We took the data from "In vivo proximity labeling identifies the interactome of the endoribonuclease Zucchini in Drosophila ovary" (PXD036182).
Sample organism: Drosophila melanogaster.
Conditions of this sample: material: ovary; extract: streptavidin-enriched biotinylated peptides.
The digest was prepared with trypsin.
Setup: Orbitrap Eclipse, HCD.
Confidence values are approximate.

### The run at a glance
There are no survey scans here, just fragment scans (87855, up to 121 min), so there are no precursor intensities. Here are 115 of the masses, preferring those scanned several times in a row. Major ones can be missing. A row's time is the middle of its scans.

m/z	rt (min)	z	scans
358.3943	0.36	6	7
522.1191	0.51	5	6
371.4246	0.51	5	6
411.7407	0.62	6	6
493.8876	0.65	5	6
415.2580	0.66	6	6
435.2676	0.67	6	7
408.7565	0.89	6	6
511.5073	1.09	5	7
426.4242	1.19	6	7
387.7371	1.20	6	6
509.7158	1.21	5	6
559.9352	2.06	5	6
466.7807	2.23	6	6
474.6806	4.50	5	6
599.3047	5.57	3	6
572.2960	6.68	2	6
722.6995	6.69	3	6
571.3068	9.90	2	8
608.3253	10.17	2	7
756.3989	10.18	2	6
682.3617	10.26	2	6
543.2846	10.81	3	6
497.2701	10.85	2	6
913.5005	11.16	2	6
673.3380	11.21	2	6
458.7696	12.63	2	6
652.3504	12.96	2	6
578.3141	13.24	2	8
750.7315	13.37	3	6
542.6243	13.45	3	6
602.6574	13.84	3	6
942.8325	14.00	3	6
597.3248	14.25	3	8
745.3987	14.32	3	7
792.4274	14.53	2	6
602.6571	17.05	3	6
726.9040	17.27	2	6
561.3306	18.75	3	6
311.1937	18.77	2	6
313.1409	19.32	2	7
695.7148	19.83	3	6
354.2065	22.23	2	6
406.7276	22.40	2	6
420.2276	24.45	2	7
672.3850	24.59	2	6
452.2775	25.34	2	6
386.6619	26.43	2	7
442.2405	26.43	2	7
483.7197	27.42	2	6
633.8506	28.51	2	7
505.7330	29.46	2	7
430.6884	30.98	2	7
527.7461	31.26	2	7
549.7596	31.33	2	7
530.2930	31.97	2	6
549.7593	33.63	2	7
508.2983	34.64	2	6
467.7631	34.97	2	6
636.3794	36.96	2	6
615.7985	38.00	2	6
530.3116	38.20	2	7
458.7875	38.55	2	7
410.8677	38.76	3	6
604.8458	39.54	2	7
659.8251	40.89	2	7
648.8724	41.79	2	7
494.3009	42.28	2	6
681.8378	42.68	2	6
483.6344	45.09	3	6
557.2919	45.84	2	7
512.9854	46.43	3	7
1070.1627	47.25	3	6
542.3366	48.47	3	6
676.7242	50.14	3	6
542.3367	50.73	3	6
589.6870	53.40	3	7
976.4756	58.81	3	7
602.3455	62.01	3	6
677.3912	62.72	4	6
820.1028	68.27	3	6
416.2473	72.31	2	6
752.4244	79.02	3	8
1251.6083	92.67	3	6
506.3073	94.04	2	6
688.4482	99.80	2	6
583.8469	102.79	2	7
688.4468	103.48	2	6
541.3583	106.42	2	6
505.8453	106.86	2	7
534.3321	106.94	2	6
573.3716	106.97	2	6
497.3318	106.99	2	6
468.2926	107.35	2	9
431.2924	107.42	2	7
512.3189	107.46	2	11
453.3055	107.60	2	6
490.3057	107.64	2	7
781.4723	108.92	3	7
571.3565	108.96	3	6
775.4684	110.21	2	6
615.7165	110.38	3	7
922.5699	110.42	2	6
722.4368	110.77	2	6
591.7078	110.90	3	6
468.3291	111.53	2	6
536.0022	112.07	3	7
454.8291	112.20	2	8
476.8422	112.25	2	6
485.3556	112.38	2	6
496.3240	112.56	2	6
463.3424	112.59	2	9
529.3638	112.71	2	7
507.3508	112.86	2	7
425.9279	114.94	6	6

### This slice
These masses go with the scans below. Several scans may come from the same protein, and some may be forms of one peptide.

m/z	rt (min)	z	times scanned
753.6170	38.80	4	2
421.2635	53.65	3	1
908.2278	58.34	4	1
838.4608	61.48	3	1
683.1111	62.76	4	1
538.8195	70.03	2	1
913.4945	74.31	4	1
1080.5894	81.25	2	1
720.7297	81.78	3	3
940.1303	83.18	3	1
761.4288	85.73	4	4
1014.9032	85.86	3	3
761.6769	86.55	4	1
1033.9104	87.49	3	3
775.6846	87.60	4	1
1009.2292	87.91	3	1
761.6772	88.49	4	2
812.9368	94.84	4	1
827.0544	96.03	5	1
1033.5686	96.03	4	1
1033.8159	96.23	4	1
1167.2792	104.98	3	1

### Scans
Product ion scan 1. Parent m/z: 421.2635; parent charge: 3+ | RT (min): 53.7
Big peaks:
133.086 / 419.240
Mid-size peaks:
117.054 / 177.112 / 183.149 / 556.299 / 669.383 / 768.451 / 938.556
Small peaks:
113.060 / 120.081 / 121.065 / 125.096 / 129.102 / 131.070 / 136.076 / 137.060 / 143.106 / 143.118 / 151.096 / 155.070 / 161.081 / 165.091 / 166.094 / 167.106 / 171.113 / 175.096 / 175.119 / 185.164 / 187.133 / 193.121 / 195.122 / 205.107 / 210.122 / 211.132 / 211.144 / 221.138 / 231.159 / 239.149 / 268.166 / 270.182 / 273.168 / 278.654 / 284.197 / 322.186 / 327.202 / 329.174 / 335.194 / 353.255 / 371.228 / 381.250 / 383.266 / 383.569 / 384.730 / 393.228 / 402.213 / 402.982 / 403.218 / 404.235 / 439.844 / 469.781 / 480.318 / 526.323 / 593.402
Peak annotations: immonium F 120.081, int LG-CO 143.118, int LG 171.113, y1 175.119, a2 183.149, y3 2+ 210.122, b2 211.144, int PLG 268.166, int GIV 270.182, y4 2+ 278.654, int LGI 284.197, y2 322.186, y5 2+ 335.194, a4 353.255, b4 381.250, int LGIV 383.266, y10 3+ 383.569, y6 2+ 384.730, y3-NH3 402.213, y3 419.240, y8 2+ 469.781, int PLGIV 480.318, y9 2+ 526.323, y4 556.299, b6 593.402, y5 669.383, y6 768.451, y8 938.556
Leading candidate: LPLGIVIHPFR (99%)
Protein: Secretory 24AB, isoform A (Sec24AB, A1Z813)

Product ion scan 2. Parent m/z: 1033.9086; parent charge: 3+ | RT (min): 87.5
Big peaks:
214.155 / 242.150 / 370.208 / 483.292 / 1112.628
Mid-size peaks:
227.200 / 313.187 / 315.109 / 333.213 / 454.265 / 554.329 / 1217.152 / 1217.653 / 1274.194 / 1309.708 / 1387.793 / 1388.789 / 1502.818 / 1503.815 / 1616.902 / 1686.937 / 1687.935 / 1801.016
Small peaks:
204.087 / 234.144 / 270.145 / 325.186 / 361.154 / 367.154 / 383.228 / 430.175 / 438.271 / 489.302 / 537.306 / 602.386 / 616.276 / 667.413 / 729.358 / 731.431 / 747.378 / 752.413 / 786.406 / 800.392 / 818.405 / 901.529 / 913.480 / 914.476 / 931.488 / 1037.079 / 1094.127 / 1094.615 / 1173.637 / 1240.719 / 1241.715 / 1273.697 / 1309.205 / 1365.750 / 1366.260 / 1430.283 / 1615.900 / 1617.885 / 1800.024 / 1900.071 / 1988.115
Peak annotations: a2 214.155, y2 234.144, b2 242.150, int QLA 313.187, y3 333.213, int ISC(+57.02) 361.154, b3 370.208, b4 483.292, y5 489.302, b5-NH3 537.306, b5 554.329, y6 602.386, b6 667.413, y7 731.431, y9 901.529, b8 914.476, y20 2+ 1037.079, y11-H2O 1094.615, y11 1112.628, y22 2+ 1173.637, y23 2+ 1217.152, y23 2+ 13C 1217.653, y12 1240.719, y24 2+ 1273.697, y24 2+ 13C 1274.194, y25 2+ 1309.205, y25 2+ 13C 1309.708, y26 2+ 1365.750, y26 2+ 13C 1366.260, y13 1387.793, y13 13C 1388.789, y14 1502.818, y14 13C 1503.815, y15 1615.900, y16 1686.937, y16 13C 1687.935, y17 1800.024, y17 13C 1801.016
Leading candidate: (+57.02)-AIQLAISC(+57.02)LSSVLAIDFKPNGIEIGVVSK (75%)
Protein: Proteasome subunit alpha type-6 (Prosalpha1, Q9XZJ4), if the peptide is right

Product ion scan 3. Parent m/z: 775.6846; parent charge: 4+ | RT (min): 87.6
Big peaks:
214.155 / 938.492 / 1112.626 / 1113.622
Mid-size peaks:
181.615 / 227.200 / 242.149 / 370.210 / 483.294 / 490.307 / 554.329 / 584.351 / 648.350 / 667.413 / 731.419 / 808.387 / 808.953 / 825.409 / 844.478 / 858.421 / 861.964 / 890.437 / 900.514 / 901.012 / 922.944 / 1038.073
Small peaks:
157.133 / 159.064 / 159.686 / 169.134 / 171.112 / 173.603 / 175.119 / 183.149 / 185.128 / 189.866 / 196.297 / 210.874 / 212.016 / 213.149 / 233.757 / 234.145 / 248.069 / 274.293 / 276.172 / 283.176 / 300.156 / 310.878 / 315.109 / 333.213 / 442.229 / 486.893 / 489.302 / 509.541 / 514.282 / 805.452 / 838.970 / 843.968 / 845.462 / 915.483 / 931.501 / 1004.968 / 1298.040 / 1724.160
Peak annotations: a2 214.155, y2 234.145, b2 242.149, int AID 300.156, y3 333.213, b3 370.210, b4 483.294, y5 489.302, b5 554.329, b6 667.413, y16 2+ 843.968, y17 2+ 900.514, y11 1112.626, y11 13C 1113.622
Leading candidate: (+57.02)-AIQLAISC(+57.02)LSSVLAIDFKPNGIEIGVVSK (40%)
Protein: Proteasome subunit alpha type-6 (Prosalpha1, Q9XZJ4), if the peptide is right

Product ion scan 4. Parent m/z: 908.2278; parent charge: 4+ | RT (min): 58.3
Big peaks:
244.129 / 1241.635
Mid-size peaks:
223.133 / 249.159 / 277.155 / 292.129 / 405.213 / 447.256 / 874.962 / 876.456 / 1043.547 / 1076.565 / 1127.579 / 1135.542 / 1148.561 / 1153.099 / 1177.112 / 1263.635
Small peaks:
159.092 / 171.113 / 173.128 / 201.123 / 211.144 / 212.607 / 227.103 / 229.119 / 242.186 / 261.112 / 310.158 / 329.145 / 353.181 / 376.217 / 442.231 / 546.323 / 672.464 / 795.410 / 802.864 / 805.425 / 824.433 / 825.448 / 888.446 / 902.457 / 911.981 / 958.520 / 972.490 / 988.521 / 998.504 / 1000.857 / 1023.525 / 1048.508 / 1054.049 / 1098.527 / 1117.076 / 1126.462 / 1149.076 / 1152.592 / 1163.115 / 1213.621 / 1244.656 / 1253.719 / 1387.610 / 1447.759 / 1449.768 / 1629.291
Peak annotations: a2 249.159, b2 277.155, int AQE 329.145, y3 376.217, b3 405.213, int IAQE 442.231, y4 447.256, y5 546.323, y16 2+ 824.433, y17 2+ 874.962, y8 876.456, y19 2+ 988.521, y10 1048.508, y21 2+ 1117.076, b20 2+ 1127.579, y11 1135.542, y22 2+ 1152.592, y22 2+ 13C 1153.099, b10 1213.621, y24 2+ 1244.656, y12 1263.635, y14 1447.759
Leading candidate: LYQVEYAFKAIAQENITTVALKSGDC(+57.02)AVVATQK (99%)
Protein: Proteasome subunit alpha type-6 (Prosalpha1, Q9XZJ4)

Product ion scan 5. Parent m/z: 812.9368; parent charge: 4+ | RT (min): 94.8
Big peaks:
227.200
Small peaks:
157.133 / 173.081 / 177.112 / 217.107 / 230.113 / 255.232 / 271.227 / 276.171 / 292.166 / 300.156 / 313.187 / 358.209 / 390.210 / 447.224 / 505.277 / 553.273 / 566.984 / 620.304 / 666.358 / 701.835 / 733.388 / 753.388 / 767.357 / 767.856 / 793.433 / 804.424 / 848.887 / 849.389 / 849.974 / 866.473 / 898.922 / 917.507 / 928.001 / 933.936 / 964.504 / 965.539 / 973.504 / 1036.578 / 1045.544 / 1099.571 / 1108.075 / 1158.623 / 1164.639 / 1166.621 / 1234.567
Peak annotations: y2 230.113, b2 292.166, int AID 300.156, int AIQ 313.187, y3 358.209, int AIDF 447.224, y4 505.277, b15 3+ 566.984, y5 620.304, y6 733.388, b14 2+ 793.433, y7 804.424, b15 2+ 849.974, y8 917.507, b26 3+ 964.504, b17 2+ 973.504, b20-H2O 2+ 1108.075, b21 2+ 1166.621
Leading candidate: YKPNLSEEKAIQLAISC(+57.02)LSSVLAIDFKPN (90%)
Protein: Proteasome subunit alpha type-6 (Prosalpha1, Q9XZJ4)

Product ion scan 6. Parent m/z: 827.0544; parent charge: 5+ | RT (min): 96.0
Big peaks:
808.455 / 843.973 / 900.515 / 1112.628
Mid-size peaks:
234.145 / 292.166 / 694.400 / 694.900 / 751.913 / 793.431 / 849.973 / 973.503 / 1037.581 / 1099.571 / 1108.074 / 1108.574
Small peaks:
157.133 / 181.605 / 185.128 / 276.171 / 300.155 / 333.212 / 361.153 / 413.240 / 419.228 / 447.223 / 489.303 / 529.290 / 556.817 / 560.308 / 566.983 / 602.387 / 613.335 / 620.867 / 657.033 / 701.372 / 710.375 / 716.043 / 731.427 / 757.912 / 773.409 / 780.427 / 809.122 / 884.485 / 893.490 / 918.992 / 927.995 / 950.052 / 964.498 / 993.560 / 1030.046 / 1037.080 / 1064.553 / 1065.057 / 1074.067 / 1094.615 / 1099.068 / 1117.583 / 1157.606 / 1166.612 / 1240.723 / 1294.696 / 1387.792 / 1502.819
Compared with scan 5, this peptide measures about 882.52 Da heavier. The peaks in common include scan 5's b2, b14 2+, b15 2+, b15 3+, b17 2+ and b21 2+. Shifted by that mass: scan 5's y2 to 1112.628 (y11 here), y3 to 1240.723 (y12 here), y4 to 1387.792 (y13 here), y5 to 1502.819 (y14 here).
Peak annotations: int AI-CO 157.133, int AI 185.128, y2 234.145, int FK 276.171, b2 292.166, int AID 300.155, y3 333.212, int ISC(+57.02) 361.153, int LAID 413.240, int AIDF 447.223, y5 489.303, b14 3+ 529.290, y11 2+ 556.817, b15 3+ 566.983, y6 602.387, y12 2+ 620.867, y13 2+ 694.400, y13 2+ 13C 694.900, b12 2+ 701.372, b19 3+ 716.043, y7 731.427, y14 2+ 751.913, b13 2+ 757.912, b14 2+ 793.431, y15 2+ 808.455, y16 2+ 843.973, b15 2+ 849.973, b16-H2O 2+ 884.485, b16 2+ 893.490, y17 2+ 900.515, y18 2+ 950.052, b17 2+ 973.503, y19 2+ 993.560, b18 2+ 1030.046, y20 2+ 1037.080, y20 2+ 13C 1037.581, b19-H2O 2+ 1064.553, b19-NH3 2+ 1065.057, y11-H2O 1094.615, b20-H2O 2+ 1108.074, b20-NH3 2+ 1108.574, y11 1112.628, b21-H2O 2+ 1157.606, b21 2+ 1166.612, y12 1240.723, y13 1387.792, y14 1502.819
Leading candidate: YKPNLSEEKAIQLAISC(+57.02)LSSVLAIDFKPNGIEIGVVSK (99%)
Protein: Proteasome subunit alpha type-6 (Prosalpha1, Q9XZJ4)

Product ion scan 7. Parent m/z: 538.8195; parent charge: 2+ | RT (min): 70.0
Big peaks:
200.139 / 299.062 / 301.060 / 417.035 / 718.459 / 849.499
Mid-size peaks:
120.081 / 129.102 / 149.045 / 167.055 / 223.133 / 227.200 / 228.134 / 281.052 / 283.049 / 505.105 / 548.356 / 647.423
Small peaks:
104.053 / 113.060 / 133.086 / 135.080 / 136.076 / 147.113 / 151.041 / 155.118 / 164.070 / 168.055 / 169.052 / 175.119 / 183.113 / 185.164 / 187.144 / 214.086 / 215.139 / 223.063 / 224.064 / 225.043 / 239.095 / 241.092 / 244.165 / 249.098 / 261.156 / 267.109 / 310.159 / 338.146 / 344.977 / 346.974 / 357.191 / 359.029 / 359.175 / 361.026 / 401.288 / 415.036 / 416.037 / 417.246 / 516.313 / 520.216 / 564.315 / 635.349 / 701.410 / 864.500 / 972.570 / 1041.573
Peak annotations: immonium M 104.053, immonium F 120.081, y1 175.119, a2 200.139, b2 228.134, b3 359.175, y3 401.288, y4 548.356, y5 647.423, y6 718.459, y7 849.499
Leading candidate: NLMAVFLLR (99%)
Protein: GH07444p (Dmel\CG1309, Q9VZF1)

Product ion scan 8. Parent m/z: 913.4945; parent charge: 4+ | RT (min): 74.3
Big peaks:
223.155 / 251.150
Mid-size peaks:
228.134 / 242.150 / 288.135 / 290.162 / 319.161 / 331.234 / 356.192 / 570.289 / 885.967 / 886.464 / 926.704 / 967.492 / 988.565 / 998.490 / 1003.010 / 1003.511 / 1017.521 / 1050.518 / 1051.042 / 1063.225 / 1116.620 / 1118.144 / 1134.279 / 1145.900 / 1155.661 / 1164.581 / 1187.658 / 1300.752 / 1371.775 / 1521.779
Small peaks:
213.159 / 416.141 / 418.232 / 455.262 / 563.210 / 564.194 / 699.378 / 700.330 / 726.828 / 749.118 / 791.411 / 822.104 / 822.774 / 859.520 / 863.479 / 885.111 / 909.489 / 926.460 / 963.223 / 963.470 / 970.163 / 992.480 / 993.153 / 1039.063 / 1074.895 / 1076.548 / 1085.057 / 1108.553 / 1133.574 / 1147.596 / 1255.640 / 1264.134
Peak annotations: a2 223.155, b2 251.150, y3 331.234, b6 699.378, b21 3+ 822.104, y8 859.520, b15 2+ 885.967, b15 2+ 13C 886.464, y24 3+ 909.489, b16 2+ 967.492, y9 988.565, b17 2+ 1003.010, b17 2+ 13C 1003.511, b18 2+ 1076.548, y10 1116.620, y30 3+ 1134.279, y11 1187.658, y12 1300.752, y13 1371.775
Leading candidate: HITIFSPEGRLYQVEYAFKAIAQENITTVALK (90%)
Protein: Proteasome subunit alpha type-6 (Prosalpha1, Q9XZJ4)

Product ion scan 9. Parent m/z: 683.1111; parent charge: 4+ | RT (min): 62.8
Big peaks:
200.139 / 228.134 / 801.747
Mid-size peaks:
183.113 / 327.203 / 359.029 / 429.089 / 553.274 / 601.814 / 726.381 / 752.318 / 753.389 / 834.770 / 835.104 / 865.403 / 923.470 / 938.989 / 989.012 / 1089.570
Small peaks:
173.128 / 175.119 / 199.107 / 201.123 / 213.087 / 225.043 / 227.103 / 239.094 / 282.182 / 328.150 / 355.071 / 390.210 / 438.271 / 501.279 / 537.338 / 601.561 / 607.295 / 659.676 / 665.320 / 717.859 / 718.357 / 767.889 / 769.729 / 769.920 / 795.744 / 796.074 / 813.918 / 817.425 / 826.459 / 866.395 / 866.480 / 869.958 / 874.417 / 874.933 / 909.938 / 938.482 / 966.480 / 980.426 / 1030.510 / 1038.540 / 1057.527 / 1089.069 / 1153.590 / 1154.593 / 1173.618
Peak annotations: int TV-CO 173.128, y1 175.119, int TV-H2O 183.113, int PE-CO 199.107, a2 200.139, int TV 201.123, int PE 227.103, b2 228.134, b3 327.203, int PET 328.150, y21 4+ 601.561, y21 4+ 13C 601.814, y17 3+ 659.676, y19 3+ 726.381, y7 752.318, y21 3+ 801.747, y22 3+ 834.770, y22 3+ 13C 835.104, y8 865.403, y15 2+ 869.958, y16 2+ 938.482, y16 2+ 13C 938.989, y9 980.426, y17 2+ 989.012, y18 2+ 1038.540, y19 2+ 1089.069, b19-NH3 2+ 1089.570, y20 2+ 1153.590
Leading candidate: NIVPETVTHLFRITKDIGC(+57.02)AMTGR (99%)
Protein: Proteasome subunit alpha type-6 (Prosalpha1, Q9XZJ4)

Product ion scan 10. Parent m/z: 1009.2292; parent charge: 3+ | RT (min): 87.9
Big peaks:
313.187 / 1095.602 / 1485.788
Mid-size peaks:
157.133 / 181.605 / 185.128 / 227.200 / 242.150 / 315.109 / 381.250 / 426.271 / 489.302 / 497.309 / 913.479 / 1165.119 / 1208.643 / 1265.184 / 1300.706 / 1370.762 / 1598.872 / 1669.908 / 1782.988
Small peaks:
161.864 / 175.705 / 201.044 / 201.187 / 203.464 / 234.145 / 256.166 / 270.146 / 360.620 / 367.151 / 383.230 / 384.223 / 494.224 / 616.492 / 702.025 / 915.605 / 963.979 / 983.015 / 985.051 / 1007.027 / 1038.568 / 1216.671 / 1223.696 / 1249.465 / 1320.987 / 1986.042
Peak annotations: a2 157.133, b2 185.128, y2 234.145, int IQ 242.150, int GVV 256.166, b3 313.187, b4 426.271, y5 489.302, int PN(-17.03)GIE 494.224, b5 497.309, y19 2+ 985.051, y11 1095.602, y22 2+ 1165.119, y23 2+ 1208.643, y12 1223.696, y24 2+ 1265.184, y25 2+ 1300.706, y13 1370.762, y14 1485.788, y15 1598.872, y16 1669.908, y17 1782.988
Leading candidate: AIQLAISC(+57.02)LSSVLAIDFKPN(-17.03)GIEIGVVSK (70%)
Protein: Proteasome subunit alpha type-6 (Prosalpha1, Q9XZJ4), if the peptide is right

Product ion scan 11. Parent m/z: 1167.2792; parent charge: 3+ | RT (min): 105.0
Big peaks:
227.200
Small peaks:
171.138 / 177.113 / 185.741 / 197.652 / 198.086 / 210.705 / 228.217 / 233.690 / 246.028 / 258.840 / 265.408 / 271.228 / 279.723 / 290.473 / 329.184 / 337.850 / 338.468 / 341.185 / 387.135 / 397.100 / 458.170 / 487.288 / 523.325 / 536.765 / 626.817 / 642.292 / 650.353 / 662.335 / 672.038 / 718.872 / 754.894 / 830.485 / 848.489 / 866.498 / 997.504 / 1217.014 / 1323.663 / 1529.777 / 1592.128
Peak annotations: y5 487.288, y6 650.353, b8-H2O 848.489, b8 866.498, y9 997.504, b12 1323.663, y14 1529.777
Leading candidate: EPIQLATLPC(+57.02)EAIAYLAINTFGLSM(+15.99)IYPGSVK at M+3 (55%)
Protein: GH07444p (Dmel\CG1309, Q9VZF1), if the peptide is right

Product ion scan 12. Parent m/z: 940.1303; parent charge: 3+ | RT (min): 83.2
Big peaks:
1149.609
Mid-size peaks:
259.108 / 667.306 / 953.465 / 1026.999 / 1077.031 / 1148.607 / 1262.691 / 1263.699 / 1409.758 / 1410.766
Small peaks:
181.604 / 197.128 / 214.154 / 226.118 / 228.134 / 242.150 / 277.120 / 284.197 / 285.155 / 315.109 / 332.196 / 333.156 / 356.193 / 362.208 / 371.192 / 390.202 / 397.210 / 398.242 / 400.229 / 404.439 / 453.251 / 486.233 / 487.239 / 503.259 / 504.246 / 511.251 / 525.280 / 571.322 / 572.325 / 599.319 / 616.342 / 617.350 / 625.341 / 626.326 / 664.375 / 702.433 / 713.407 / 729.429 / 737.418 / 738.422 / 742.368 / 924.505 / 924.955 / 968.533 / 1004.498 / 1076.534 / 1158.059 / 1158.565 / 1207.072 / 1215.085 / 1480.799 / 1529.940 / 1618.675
Peak annotations: b2-H2O 259.108, b2 277.120, a3 362.208, b3 390.202, y3 400.229, b4-H2O 486.233, b4 504.246, y5 626.326, b5 667.306, y15 2+ 924.955, y16 2+ 953.465, y17 2+ 1026.999, y18 2+ 1076.534, y18 2+ 13C 1077.031, y19 2+ 1158.059, y19 2+ 13C 1158.565, y20 2+ 1215.085
Leading candidate: (+42.01)-SFLNYVFGPNLYMEYRGVPEPQR (90%)
Protein: GH07444p (Dmel\CG1309, Q9VZF1)

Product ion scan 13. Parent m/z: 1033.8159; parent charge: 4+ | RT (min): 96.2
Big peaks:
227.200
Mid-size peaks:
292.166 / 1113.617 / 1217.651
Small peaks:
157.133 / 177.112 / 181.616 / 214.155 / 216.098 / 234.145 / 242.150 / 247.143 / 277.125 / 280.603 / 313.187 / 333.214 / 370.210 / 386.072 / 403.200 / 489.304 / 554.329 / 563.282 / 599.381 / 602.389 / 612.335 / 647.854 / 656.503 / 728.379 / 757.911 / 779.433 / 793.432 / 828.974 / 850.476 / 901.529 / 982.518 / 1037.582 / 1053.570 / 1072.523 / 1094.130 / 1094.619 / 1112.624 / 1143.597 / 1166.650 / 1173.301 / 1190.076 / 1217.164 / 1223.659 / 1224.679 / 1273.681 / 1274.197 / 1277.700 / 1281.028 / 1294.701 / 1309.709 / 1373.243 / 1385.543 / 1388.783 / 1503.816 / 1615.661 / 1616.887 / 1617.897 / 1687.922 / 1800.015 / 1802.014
Relative to scan 6, the neutral mass is about 1.00 Da heavier. Shared peaks include that scan's b2, b13 2+, b14 2+, y2, y3, y5 and y6. Moved by the same mass, divided by the ion's charge: that scan's y11 to 1113.617, y13 to 1388.783, y14 to 1503.816, y20 2+ to 1037.582.
Peak annotations: int IQ-CO 214.155, y2 234.145, int IQ 242.150, b2 292.166, int AIQ 313.187, y3 333.214, y5 489.304, y6 602.389, b13 2+ 757.911, b14 2+ 793.432, y9 901.529, y20 2+ 1037.582, b9-NH3 1072.523, y21 2+ 1094.130, y11 1113.617, y23 2+ 1217.651, y12-NH3 1224.679, b11 1273.681, y24 2+ 1274.197, y36 3+ 1281.028, y25 2+ 1309.709, y13 1388.783, y14 1503.816, y15 1616.887, y15 13C 1617.897, y16 1687.922
Leading candidate: YKPNLSEEKAIQLAISC(+57.02)LSSVLAIDFKPN(+0.98)GIEIGVVSK (85%)
Protein: Proteasome subunit alpha type-6 (Prosalpha1, Q9XZJ4)

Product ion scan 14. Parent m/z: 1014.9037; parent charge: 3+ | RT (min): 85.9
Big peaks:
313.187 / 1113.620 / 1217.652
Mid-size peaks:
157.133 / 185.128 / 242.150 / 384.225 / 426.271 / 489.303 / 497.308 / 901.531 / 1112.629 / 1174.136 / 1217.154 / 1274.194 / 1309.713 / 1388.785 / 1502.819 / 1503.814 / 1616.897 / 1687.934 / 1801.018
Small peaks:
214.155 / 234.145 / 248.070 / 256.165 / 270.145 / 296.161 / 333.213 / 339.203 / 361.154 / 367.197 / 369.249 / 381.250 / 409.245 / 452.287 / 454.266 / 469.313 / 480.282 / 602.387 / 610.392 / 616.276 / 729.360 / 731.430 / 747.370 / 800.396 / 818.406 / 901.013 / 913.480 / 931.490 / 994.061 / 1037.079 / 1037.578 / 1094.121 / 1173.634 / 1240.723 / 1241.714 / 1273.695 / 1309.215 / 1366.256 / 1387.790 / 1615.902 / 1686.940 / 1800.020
Compared with scan 6, the neutral mass is about 1088.55 Da lighter. Shared peaks include that scan's y5, y6, y7, y11, y12, y13, y14 and y20 2+.
Peak annotations: a2 157.133, b2 185.128, int IQ-CO 214.155, y2 234.145, int IQ 242.150, int SC(+57.02) 248.070, int GVV 256.165, b3-NH3 296.161, b3 313.187, y3 333.213, int ISC(+57.02) 361.154, int IGVV 369.249, b4-NH3 409.245, b4 426.271, a5 469.313, b5-NH3 480.282, y5 489.303, b5 497.308, y6 602.387, b6 610.392, y7 731.430, y9 901.531, y20 2+ 1037.079, y11 1112.629, y22 2+ 1173.634, y22 2+ 13C 1174.136, y23 2+ 1217.154, y12 1240.723, y24 2+ 1273.695, y25 2+ 1309.215, y13 1387.790, y14 1502.819, y14 13C 1503.814, y15 1615.902, y15 13C 1616.897, y16 1686.940, y16 13C 1687.934, y17 1800.020, y17 13C 1801.018
Leading candidate: AIQLAISC(+57.02)LSSVLAIDFKPNGIEIGVVSK (99%)
Protein: Proteasome subunit alpha type-6 (Prosalpha1, Q9XZJ4)

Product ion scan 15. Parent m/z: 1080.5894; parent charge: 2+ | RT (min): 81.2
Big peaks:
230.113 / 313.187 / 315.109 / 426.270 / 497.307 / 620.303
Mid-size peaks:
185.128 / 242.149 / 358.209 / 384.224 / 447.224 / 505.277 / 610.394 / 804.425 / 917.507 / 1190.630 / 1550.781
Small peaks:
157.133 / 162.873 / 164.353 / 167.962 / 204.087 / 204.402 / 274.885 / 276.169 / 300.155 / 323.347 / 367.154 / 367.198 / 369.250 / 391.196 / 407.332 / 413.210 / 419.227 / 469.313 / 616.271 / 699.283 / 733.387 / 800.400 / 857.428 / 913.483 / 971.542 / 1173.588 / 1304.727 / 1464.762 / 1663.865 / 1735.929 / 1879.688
Against scan 14, this peptide measures about 882.53 Da lighter. Recurring here: scan 14's b2, b3, b4, b5 and b6. Moved by the same mass: that scan's y13 to 505.277 (y4 here), y14 to 620.303 (y5 here), y15 to 733.387 (y6 here), y16 to 804.425 (y7 here), y17 to 917.507 (y8 here).
Peak annotations: a2 157.133, b2 185.128, y2 230.113, int IQ 242.149, int FK 276.169, int AID 300.155, b3 313.187, y3 358.209, int DFK 391.196, b4 426.270, int AIDF 447.224, a5 469.313, b5 497.307, y4 505.277, b6 610.394, y5 620.303, y6 733.387, y7 804.425, y8 917.507, y11 1190.630, y14 1550.781, y15 1663.865
Leading candidate: AIQLAISC(+57.02)LSSVLAIDFKPN (99%)
Protein: Proteasome subunit alpha type-6 (Prosalpha1, Q9XZJ4)

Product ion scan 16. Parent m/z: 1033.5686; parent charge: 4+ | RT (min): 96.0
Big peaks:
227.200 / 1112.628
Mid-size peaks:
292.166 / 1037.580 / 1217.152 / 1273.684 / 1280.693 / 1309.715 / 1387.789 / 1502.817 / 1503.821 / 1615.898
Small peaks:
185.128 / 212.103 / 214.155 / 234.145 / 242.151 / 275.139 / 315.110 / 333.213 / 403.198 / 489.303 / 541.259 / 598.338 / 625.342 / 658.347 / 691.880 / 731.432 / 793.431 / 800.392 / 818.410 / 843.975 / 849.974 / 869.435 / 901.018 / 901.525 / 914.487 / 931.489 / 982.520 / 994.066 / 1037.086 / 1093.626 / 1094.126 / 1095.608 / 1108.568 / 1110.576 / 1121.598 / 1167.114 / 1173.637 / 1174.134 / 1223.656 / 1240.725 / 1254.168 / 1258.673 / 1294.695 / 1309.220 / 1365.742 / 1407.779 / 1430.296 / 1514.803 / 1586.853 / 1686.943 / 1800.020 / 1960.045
The same neutral mass as scan 6, in a different charge state and at about the same time. Shared peaks include scan 6's y5, y7, y11, y12, y13, y14, y16 2+ and y20 2+.
Peak annotations: int AI 185.128, int PN 212.103, int IQ-CO 214.155, y2 234.145, int IQ 242.151, b2-NH3 275.139, b2 292.166, y3 333.213, y5 489.303, int PNLSE 541.259, b5-H2O 598.338, y7 731.432, b14 2+ 793.431, y16 2+ 843.975, b15 2+ 849.974, y9 901.525, y20 2+ 1037.086, y20 2+ 13C 1037.580, y21 2+ 1093.626, y21 2+ 13C 1094.126, y11-NH3 1095.608, b20-NH3 2+ 1108.568, y11 1112.628, y22 2+ 1173.637, y22 2+ 13C 1174.134, y23 2+ 1217.152, y12 1240.725, b23 2+ 1258.673, b11 1273.684, y36 3+ 1280.693, y25 2+ 1309.220, y25 2+ 13C 1309.715, y26 2+ 1365.742, y13 1387.789, y14 1502.817, y14 13C 1503.821, b13 1514.803, y15 1615.898, y16 1686.943, y17 1800.020
Leading candidate: YKPNLSEEKAIQLAISC(+57.02)LSSVLAIDFKPNGIEIGVVSK (99%)
Protein: Proteasome subunit alpha type-6 (Prosalpha1, Q9XZJ4)

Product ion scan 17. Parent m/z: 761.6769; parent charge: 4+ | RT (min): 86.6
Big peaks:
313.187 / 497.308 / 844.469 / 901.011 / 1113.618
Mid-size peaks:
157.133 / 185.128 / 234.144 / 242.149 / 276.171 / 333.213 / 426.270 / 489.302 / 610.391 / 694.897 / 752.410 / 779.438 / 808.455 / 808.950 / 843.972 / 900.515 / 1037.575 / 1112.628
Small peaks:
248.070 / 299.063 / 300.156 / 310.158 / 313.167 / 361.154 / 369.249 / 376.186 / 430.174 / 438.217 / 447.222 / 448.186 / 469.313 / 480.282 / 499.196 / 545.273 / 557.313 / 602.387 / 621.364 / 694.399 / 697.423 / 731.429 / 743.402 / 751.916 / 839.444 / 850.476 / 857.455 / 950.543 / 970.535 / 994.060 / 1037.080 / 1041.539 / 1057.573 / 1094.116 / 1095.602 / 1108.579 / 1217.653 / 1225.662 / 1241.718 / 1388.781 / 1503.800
Against scan 14, this peptide measures about 0.99 Da heavier. The peaks in common include scan 14's b4, b5, b6, y2, y3, y5, y6 and y7. Shifted by that mass, divided by the ion's charge: that scan's y11 to 1113.618, y12 to 1241.718, y13 to 1388.781, y14 to 1503.800, y20 2+ to 1037.575.
Peak annotations: a2 157.133, b2 185.128, y2 234.144, int IQ 242.149, int SC(+57.02) 248.070, int FK 276.171, int AID 300.156, b3 313.187, y3 333.213, int ISC(+57.02) 361.154, int IGVV 369.249, int IDF 376.186, b4 426.270, int AIDF 447.222, int SC(+57.02)LS 448.186, a5 469.313, b5-NH3 480.282, y5 489.302, b5 497.308, y11 2+ 557.313, y6 602.387, b6 610.391, y12 2+ 621.364, y13 2+ 694.897, b7 697.423, y7 731.429, y14-H2O 2+ 743.402, y14 2+ 752.410, y15 2+ 808.950, b8-H2O 839.444, y16 2+ 844.469, b8 857.455, y17 2+ 901.011, y18 2+ 950.543, b9 970.535, y19 2+ 994.060, y20 2+ 1037.575, b10 1057.573, y21 2+ 1094.116, y11-H2O 1095.602, y11 1113.618, y23 2+ 1217.653, b12-H2O 1225.662, y12 1241.718, y13 1388.781, y14 1503.800
Leading candidate: AIQLAISC(+57.02)LSSVLAIDFKPN(+0.98)GIEIGVVSK (95%)
Protein: Proteasome subunit alpha type-6 (Prosalpha1, Q9XZJ4)

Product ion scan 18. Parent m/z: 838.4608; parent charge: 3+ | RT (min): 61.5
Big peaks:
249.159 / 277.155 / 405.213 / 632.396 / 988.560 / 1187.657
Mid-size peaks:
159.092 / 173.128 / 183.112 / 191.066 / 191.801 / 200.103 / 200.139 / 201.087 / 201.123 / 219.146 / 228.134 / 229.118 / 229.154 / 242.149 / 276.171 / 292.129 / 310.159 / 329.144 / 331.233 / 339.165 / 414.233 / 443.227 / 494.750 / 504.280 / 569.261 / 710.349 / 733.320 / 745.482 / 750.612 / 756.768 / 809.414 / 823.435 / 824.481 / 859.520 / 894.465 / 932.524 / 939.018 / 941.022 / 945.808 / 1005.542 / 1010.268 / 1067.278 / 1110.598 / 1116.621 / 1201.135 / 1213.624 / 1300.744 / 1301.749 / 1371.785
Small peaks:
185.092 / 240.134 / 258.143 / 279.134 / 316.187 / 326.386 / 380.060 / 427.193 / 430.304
Relative to scan 4, the neutral mass is about 1116.52 Da lighter. Shared peaks include scan 4's b2, b3 and b10. Shifted by that mass: that scan's y14 to 331.233 (y3 here).
Peak annotations: int TV-CO 173.128, int TV-H2O 183.112, int AQ 200.103, int KA 200.139, int TV 201.123, int QV 228.134, int VE 229.118, a2 249.159, int FK 276.171, b2 277.155, int YQ 292.129, int ITT 316.187, int AQE 329.144, y3 331.233, b3 405.213, y4 430.304, b4 504.280, y6 632.396, y7 745.482, y8 859.520, y17-NH3 2+ 932.524, y17 2+ 941.022, y9 988.560, y18 2+ 1005.542, y20-NH3 2+ 1110.598, y10 1116.621, y11 1187.657, b10 1213.624, y12 1300.744, y12 13C 1301.749, y13 1371.785
Leading candidate: LYQVEYAFKAIAQENITTVALK (99%)
Protein: Proteasome subunit alpha type-6 (Prosalpha1, Q9XZJ4)

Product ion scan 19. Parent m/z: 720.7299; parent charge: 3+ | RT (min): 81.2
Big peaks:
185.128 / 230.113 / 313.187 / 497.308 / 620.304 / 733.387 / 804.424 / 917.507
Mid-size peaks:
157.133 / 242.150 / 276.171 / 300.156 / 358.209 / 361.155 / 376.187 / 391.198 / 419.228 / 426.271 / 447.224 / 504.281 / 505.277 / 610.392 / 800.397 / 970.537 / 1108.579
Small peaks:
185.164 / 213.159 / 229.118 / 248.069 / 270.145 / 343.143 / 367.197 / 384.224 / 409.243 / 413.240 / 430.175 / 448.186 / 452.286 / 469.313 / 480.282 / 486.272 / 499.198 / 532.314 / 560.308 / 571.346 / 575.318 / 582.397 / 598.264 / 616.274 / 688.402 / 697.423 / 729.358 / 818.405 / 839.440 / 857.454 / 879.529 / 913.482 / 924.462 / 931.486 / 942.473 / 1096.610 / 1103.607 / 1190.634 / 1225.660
Same neutral mass as scan 15, in a different charge state and at about the same time. The peaks in common include that scan's y2, y3, y4, y5, y6, y7, y8 and y11.
Peak annotations: a2 157.133, b2 185.128, int VL-CO 185.164, int VL 213.159, int ID 229.118, y2 230.113, int IQ 242.150, int SC(+57.02) 248.069, int FK 276.171, int AID 300.156, b3 313.187, int ISC(+57.02)-H2O 343.143, y3 358.209, int ISC(+57.02) 361.155, y6 2+ 367.197, int IDF 376.187, int DFK 391.198, b4-NH3 409.243, int LAID 413.240, b4 426.271, int AIDF 447.224, int SC(+57.02)LS 448.186, a5 469.313, b5-NH3 480.282, b5 497.308, int IDFK 504.281, y4 505.277, a6 582.397, b6 610.392, y5 620.304, b7 697.423, y6 733.387, y7 804.424, b8-H2O 839.440, b8 857.454, y8 917.507, b9 970.537, y10 1103.607, y11 1190.634, b12-H2O 1225.660
Leading candidate: AIQLAISC(+57.02)LSSVLAIDFKPN (99%)
Protein: Proteasome subunit alpha type-6 (Prosalpha1, Q9XZJ4)

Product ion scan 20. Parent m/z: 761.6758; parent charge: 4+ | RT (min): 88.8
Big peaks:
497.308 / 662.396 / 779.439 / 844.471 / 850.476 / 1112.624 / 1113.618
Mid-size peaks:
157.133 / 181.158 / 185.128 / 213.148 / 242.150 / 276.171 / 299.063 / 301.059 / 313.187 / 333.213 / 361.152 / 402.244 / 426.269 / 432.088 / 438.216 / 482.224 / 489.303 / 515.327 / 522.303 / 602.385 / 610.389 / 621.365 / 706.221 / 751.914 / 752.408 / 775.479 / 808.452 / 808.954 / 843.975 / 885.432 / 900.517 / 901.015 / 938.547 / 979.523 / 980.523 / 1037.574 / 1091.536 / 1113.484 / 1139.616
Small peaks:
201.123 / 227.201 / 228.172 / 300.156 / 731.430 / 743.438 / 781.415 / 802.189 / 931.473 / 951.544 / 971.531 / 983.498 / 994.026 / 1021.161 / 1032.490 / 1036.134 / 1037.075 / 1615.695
Same precursor as scan 17, but 2 min later. Recurring here: scan 17's y7, y11, y12 2+, y14 2+, y15 2+, y16 2+, y17 2+ and y20 2+.
Peak annotations: a2 157.133, b2 185.128, int AID 300.156, b3 313.187, y3 333.213, int ISC(+57.02) 361.152, b4 426.269, y5 489.303, b5 497.308, y6 602.385, b6 610.389, y12 2+ 621.365, y7 731.430, y14 2+ 752.408, y15 2+ 808.954, y16 2+ 844.471, y17 2+ 901.015, y20 2+ 1037.574, y11 1113.618
Leading candidate: AIQLAISC(+57.02)LSSVLAIDFKPN(+0.98)GIEIGVVSK (85%)
Protein: Proteasome subunit alpha type-6 (Prosalpha1, Q9XZJ4)

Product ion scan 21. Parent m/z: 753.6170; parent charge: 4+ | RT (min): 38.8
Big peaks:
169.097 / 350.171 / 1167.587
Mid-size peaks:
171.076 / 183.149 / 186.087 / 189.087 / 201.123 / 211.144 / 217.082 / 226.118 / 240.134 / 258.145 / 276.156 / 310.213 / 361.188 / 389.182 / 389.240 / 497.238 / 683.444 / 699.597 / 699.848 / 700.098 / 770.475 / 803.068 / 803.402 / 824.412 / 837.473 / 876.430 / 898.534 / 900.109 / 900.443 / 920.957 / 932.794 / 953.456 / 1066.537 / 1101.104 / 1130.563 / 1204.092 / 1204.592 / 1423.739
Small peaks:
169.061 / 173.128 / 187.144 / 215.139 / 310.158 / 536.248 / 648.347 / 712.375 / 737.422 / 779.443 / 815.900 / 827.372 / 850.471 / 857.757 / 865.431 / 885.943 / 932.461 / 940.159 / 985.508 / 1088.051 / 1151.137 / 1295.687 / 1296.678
Peak annotations: a2 189.087, b2 217.082, int PAG 226.118, y2-H2O 258.145, y2 276.156, int PAGY 389.182, y3 389.240, int PAGYF 536.248, y11 2+ 648.347, y26 4+ 699.597, y26 4+ 13C 699.848, y26 4+ 13C2 700.098, y13 2+ 712.375, y22 3+ 803.068, y22 3+ 13C 803.402, y7 824.412, y24 3+ 876.430, y25 3+ 900.109, y25 3+ 13C 900.443, y17 2+ 920.957, y26 3+ 932.461, y26 3+ 13C 932.794, y8 953.456, y9 1066.537, y21 2+ 1130.563, y10 1167.587, y22 2+ 1204.092, y22 2+ 13C 1204.592, y11 1295.687, y13 1423.739
Leading candidate: TDPAGYFSGFKAC(+57.02)SVGAKTLEANSYLEK (99%)
Protein: Proteasome subunit alpha type-6 (Prosalpha1, Q9XZJ4)

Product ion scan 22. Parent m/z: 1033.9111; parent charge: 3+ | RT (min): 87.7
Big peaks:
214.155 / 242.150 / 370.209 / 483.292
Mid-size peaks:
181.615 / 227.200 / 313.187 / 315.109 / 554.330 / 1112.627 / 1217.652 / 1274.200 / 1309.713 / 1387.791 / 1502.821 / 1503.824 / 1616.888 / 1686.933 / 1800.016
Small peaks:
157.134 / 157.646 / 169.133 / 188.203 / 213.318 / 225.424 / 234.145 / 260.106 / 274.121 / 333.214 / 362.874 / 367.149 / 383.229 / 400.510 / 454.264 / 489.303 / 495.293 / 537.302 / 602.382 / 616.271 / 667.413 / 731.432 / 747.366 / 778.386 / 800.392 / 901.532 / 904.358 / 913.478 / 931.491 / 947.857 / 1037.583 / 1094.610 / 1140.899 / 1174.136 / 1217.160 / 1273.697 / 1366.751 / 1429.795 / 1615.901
Against scan 14, this peptide measures about 57.02 Da heavier. Shared peaks include scan 14's y11, y13, y14, y15, y16, y17, y23 2+ and y24 2+. Moved by the same mass: that scan's b2 to 242.150, b3 to 370.209, b4 to 483.292, b5 to 554.330, b6 to 667.413.
Peak annotations: a2 214.155, y2 234.145, b2 242.150, int C(+57.02)L 274.121, int QLA 313.187, y3 333.214, b3 370.209, b4 483.292, y5 489.303, b5-NH3 537.302, b5 554.330, y6 602.382, b6 667.413, y7 731.432, y9 901.532, y11-H2O 1094.610, y11 1112.627, y23 2+ 1217.160, y24 2+ 1273.697, y24 2+ 13C 1274.200, y13 1387.791, y27 2+ 1429.795, y14 1502.821, y14 13C 1503.824, y15 1615.901, y16 1686.933, y17 1800.016
Leading candidate: (+57.02)-AIQLAISC(+57.02)LSSVLAIDFKPNGIEIGVVSK (75%)
Protein: Proteasome subunit alpha type-6 (Prosalpha1, Q9XZJ4), if the peptide is right

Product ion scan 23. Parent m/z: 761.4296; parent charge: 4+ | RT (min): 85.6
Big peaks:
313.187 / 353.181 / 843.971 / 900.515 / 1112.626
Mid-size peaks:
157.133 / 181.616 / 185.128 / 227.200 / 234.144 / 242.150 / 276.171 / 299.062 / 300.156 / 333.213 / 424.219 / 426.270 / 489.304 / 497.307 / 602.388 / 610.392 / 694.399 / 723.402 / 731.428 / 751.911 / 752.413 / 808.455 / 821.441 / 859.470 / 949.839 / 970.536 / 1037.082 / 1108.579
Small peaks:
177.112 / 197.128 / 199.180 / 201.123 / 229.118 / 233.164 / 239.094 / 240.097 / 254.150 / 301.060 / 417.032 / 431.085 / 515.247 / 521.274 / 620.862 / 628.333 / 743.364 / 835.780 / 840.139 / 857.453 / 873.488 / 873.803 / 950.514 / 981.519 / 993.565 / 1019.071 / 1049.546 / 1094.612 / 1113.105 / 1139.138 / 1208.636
The same neutral mass as scan 14, at another charge and at about the same time. The peaks in common include that scan's b6, y2, y3, y5, y6, y7, y11 and y20 2+.
Peak annotations: a2 157.133, b2 185.128, int IS 201.123, int ID 229.118, y2 234.144, int IQ 242.150, int FK 276.171, int AID 300.156, b3 313.187, y3 333.213, b4 426.270, y5 489.304, b5 497.307, y6 602.388, b6 610.392, y12 2+ 620.862, y13 2+ 694.399, y7 731.428, y14 2+ 751.911, y14 2+ 13C 752.413, y15 2+ 808.455, y16 2+ 843.971, b8 857.453, y17 2+ 900.515, b9 970.536, y19 2+ 993.565, y20 2+ 1037.082, y11-H2O 1094.612, y11 1112.626, y23-NH3 2+ 1208.636
Leading candidate: AIQLAISC(+57.02)LSSVLAIDFKPNGIEIGVVSK (99%)
Protein: Proteasome subunit alpha type-6 (Prosalpha1, Q9XZJ4)

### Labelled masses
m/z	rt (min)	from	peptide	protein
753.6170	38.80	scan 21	TDPAGYFSGFKAC(+57.02)SVGAKTLEANSYLEK	Prosalpha1
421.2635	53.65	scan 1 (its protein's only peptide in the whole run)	LPLGIVIHPFR	Sec24AB (rests on one peptide)
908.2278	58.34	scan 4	LYQVEYAFKAIAQENITTVALKSGDC(+57.02)AVVATQK	Prosalpha1
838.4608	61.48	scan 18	LYQVEYAFKAIAQENITTVALK	Prosalpha1
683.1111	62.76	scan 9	NIVPETVTHLFRITKDIGC(+57.02)AMTGR	Prosalpha1
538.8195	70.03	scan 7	NLMAVFLLR	GH07444p (Q9VZF1)
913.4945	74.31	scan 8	HITIFSPEGRLYQVEYAFKAIAQENITTVALK	Prosalpha1
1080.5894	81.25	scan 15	AIQLAISC(+57.02)LSSVLAIDFKPN	Prosalpha1
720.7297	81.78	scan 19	AIQLAISC(+57.02)LSSVLAIDFKPN	Prosalpha1
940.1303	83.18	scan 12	(+42.01)-SFLNYVFGPNLYMEYRGVPEPQR	GH07444p (Q9VZF1)
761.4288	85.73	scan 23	AIQLAISC(+57.02)LSSVLAIDFKPNGIEIGVVSK	Prosalpha1
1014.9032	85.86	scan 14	AIQLAISC(+57.02)LSSVLAIDFKPNGIEIGVVSK	Prosalpha1
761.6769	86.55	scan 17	AIQLAISC(+57.02)LSSVLAIDFKPN(+0.98)GIEIGVVSK	Prosalpha1
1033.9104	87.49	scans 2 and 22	(+57.02)-AIQLAISC(+57.02)LSSVLAIDFKPNGIEIGVVSK (uncertain)	Prosalpha1, if the peptide is right
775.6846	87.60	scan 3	(+57.02)-AIQLAISC(+57.02)LSSVLAIDFKPNGIEIGVVSK (only a guess)	Prosalpha1, if the peptide is right
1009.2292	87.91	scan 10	AIQLAISC(+57.02)LSSVLAIDFKPN(-17.03)GIEIGVVSK (uncertain)	Prosalpha1, if the peptide is right
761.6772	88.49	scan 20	AIQLAISC(+57.02)LSSVLAIDFKPN(+0.98)GIEIGVVSK	Prosalpha1
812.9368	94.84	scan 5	YKPNLSEEKAIQLAISC(+57.02)LSSVLAIDFKPN	Prosalpha1
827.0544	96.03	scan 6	YKPNLSEEKAIQLAISC(+57.02)LSSVLAIDFKPNGIEIGVVSK	Prosalpha1
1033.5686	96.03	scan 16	YKPNLSEEKAIQLAISC(+57.02)LSSVLAIDFKPNGIEIGVVSK	Prosalpha1
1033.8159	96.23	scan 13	YKPNLSEEKAIQLAISC(+57.02)LSSVLAIDFKPN(+0.98)GIEIGVVSK	Prosalpha1
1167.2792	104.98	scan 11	EPIQLATLPC(+57.02)EAIAYLAINTFGLSM(+15.99)IYPGSVK at M+3 (uncertain)	GH07444p (Q9VZF1), if the peptide is right

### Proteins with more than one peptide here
- Scans 4, 5, 6, 8, 9, 13, 14, 15, 16, 17, 18, 19, 20, 21 and 23: 9 peptides of Proteasome subunit alpha type-6 (Prosalpha1, Q9XZJ4). These scans cover residues 12-54, 60-83, 154-181 and 183-220 of its 244 residues. Scans 2, 3, 10 and 22 may belong here too.
- Scans 7 and 12: 2 peptides of GH07444p (Dmel\CG1309, Q9VZF1). These scans cover residues 2-24 and 482-490 of its 524 residues. Scan 11 may belong here too.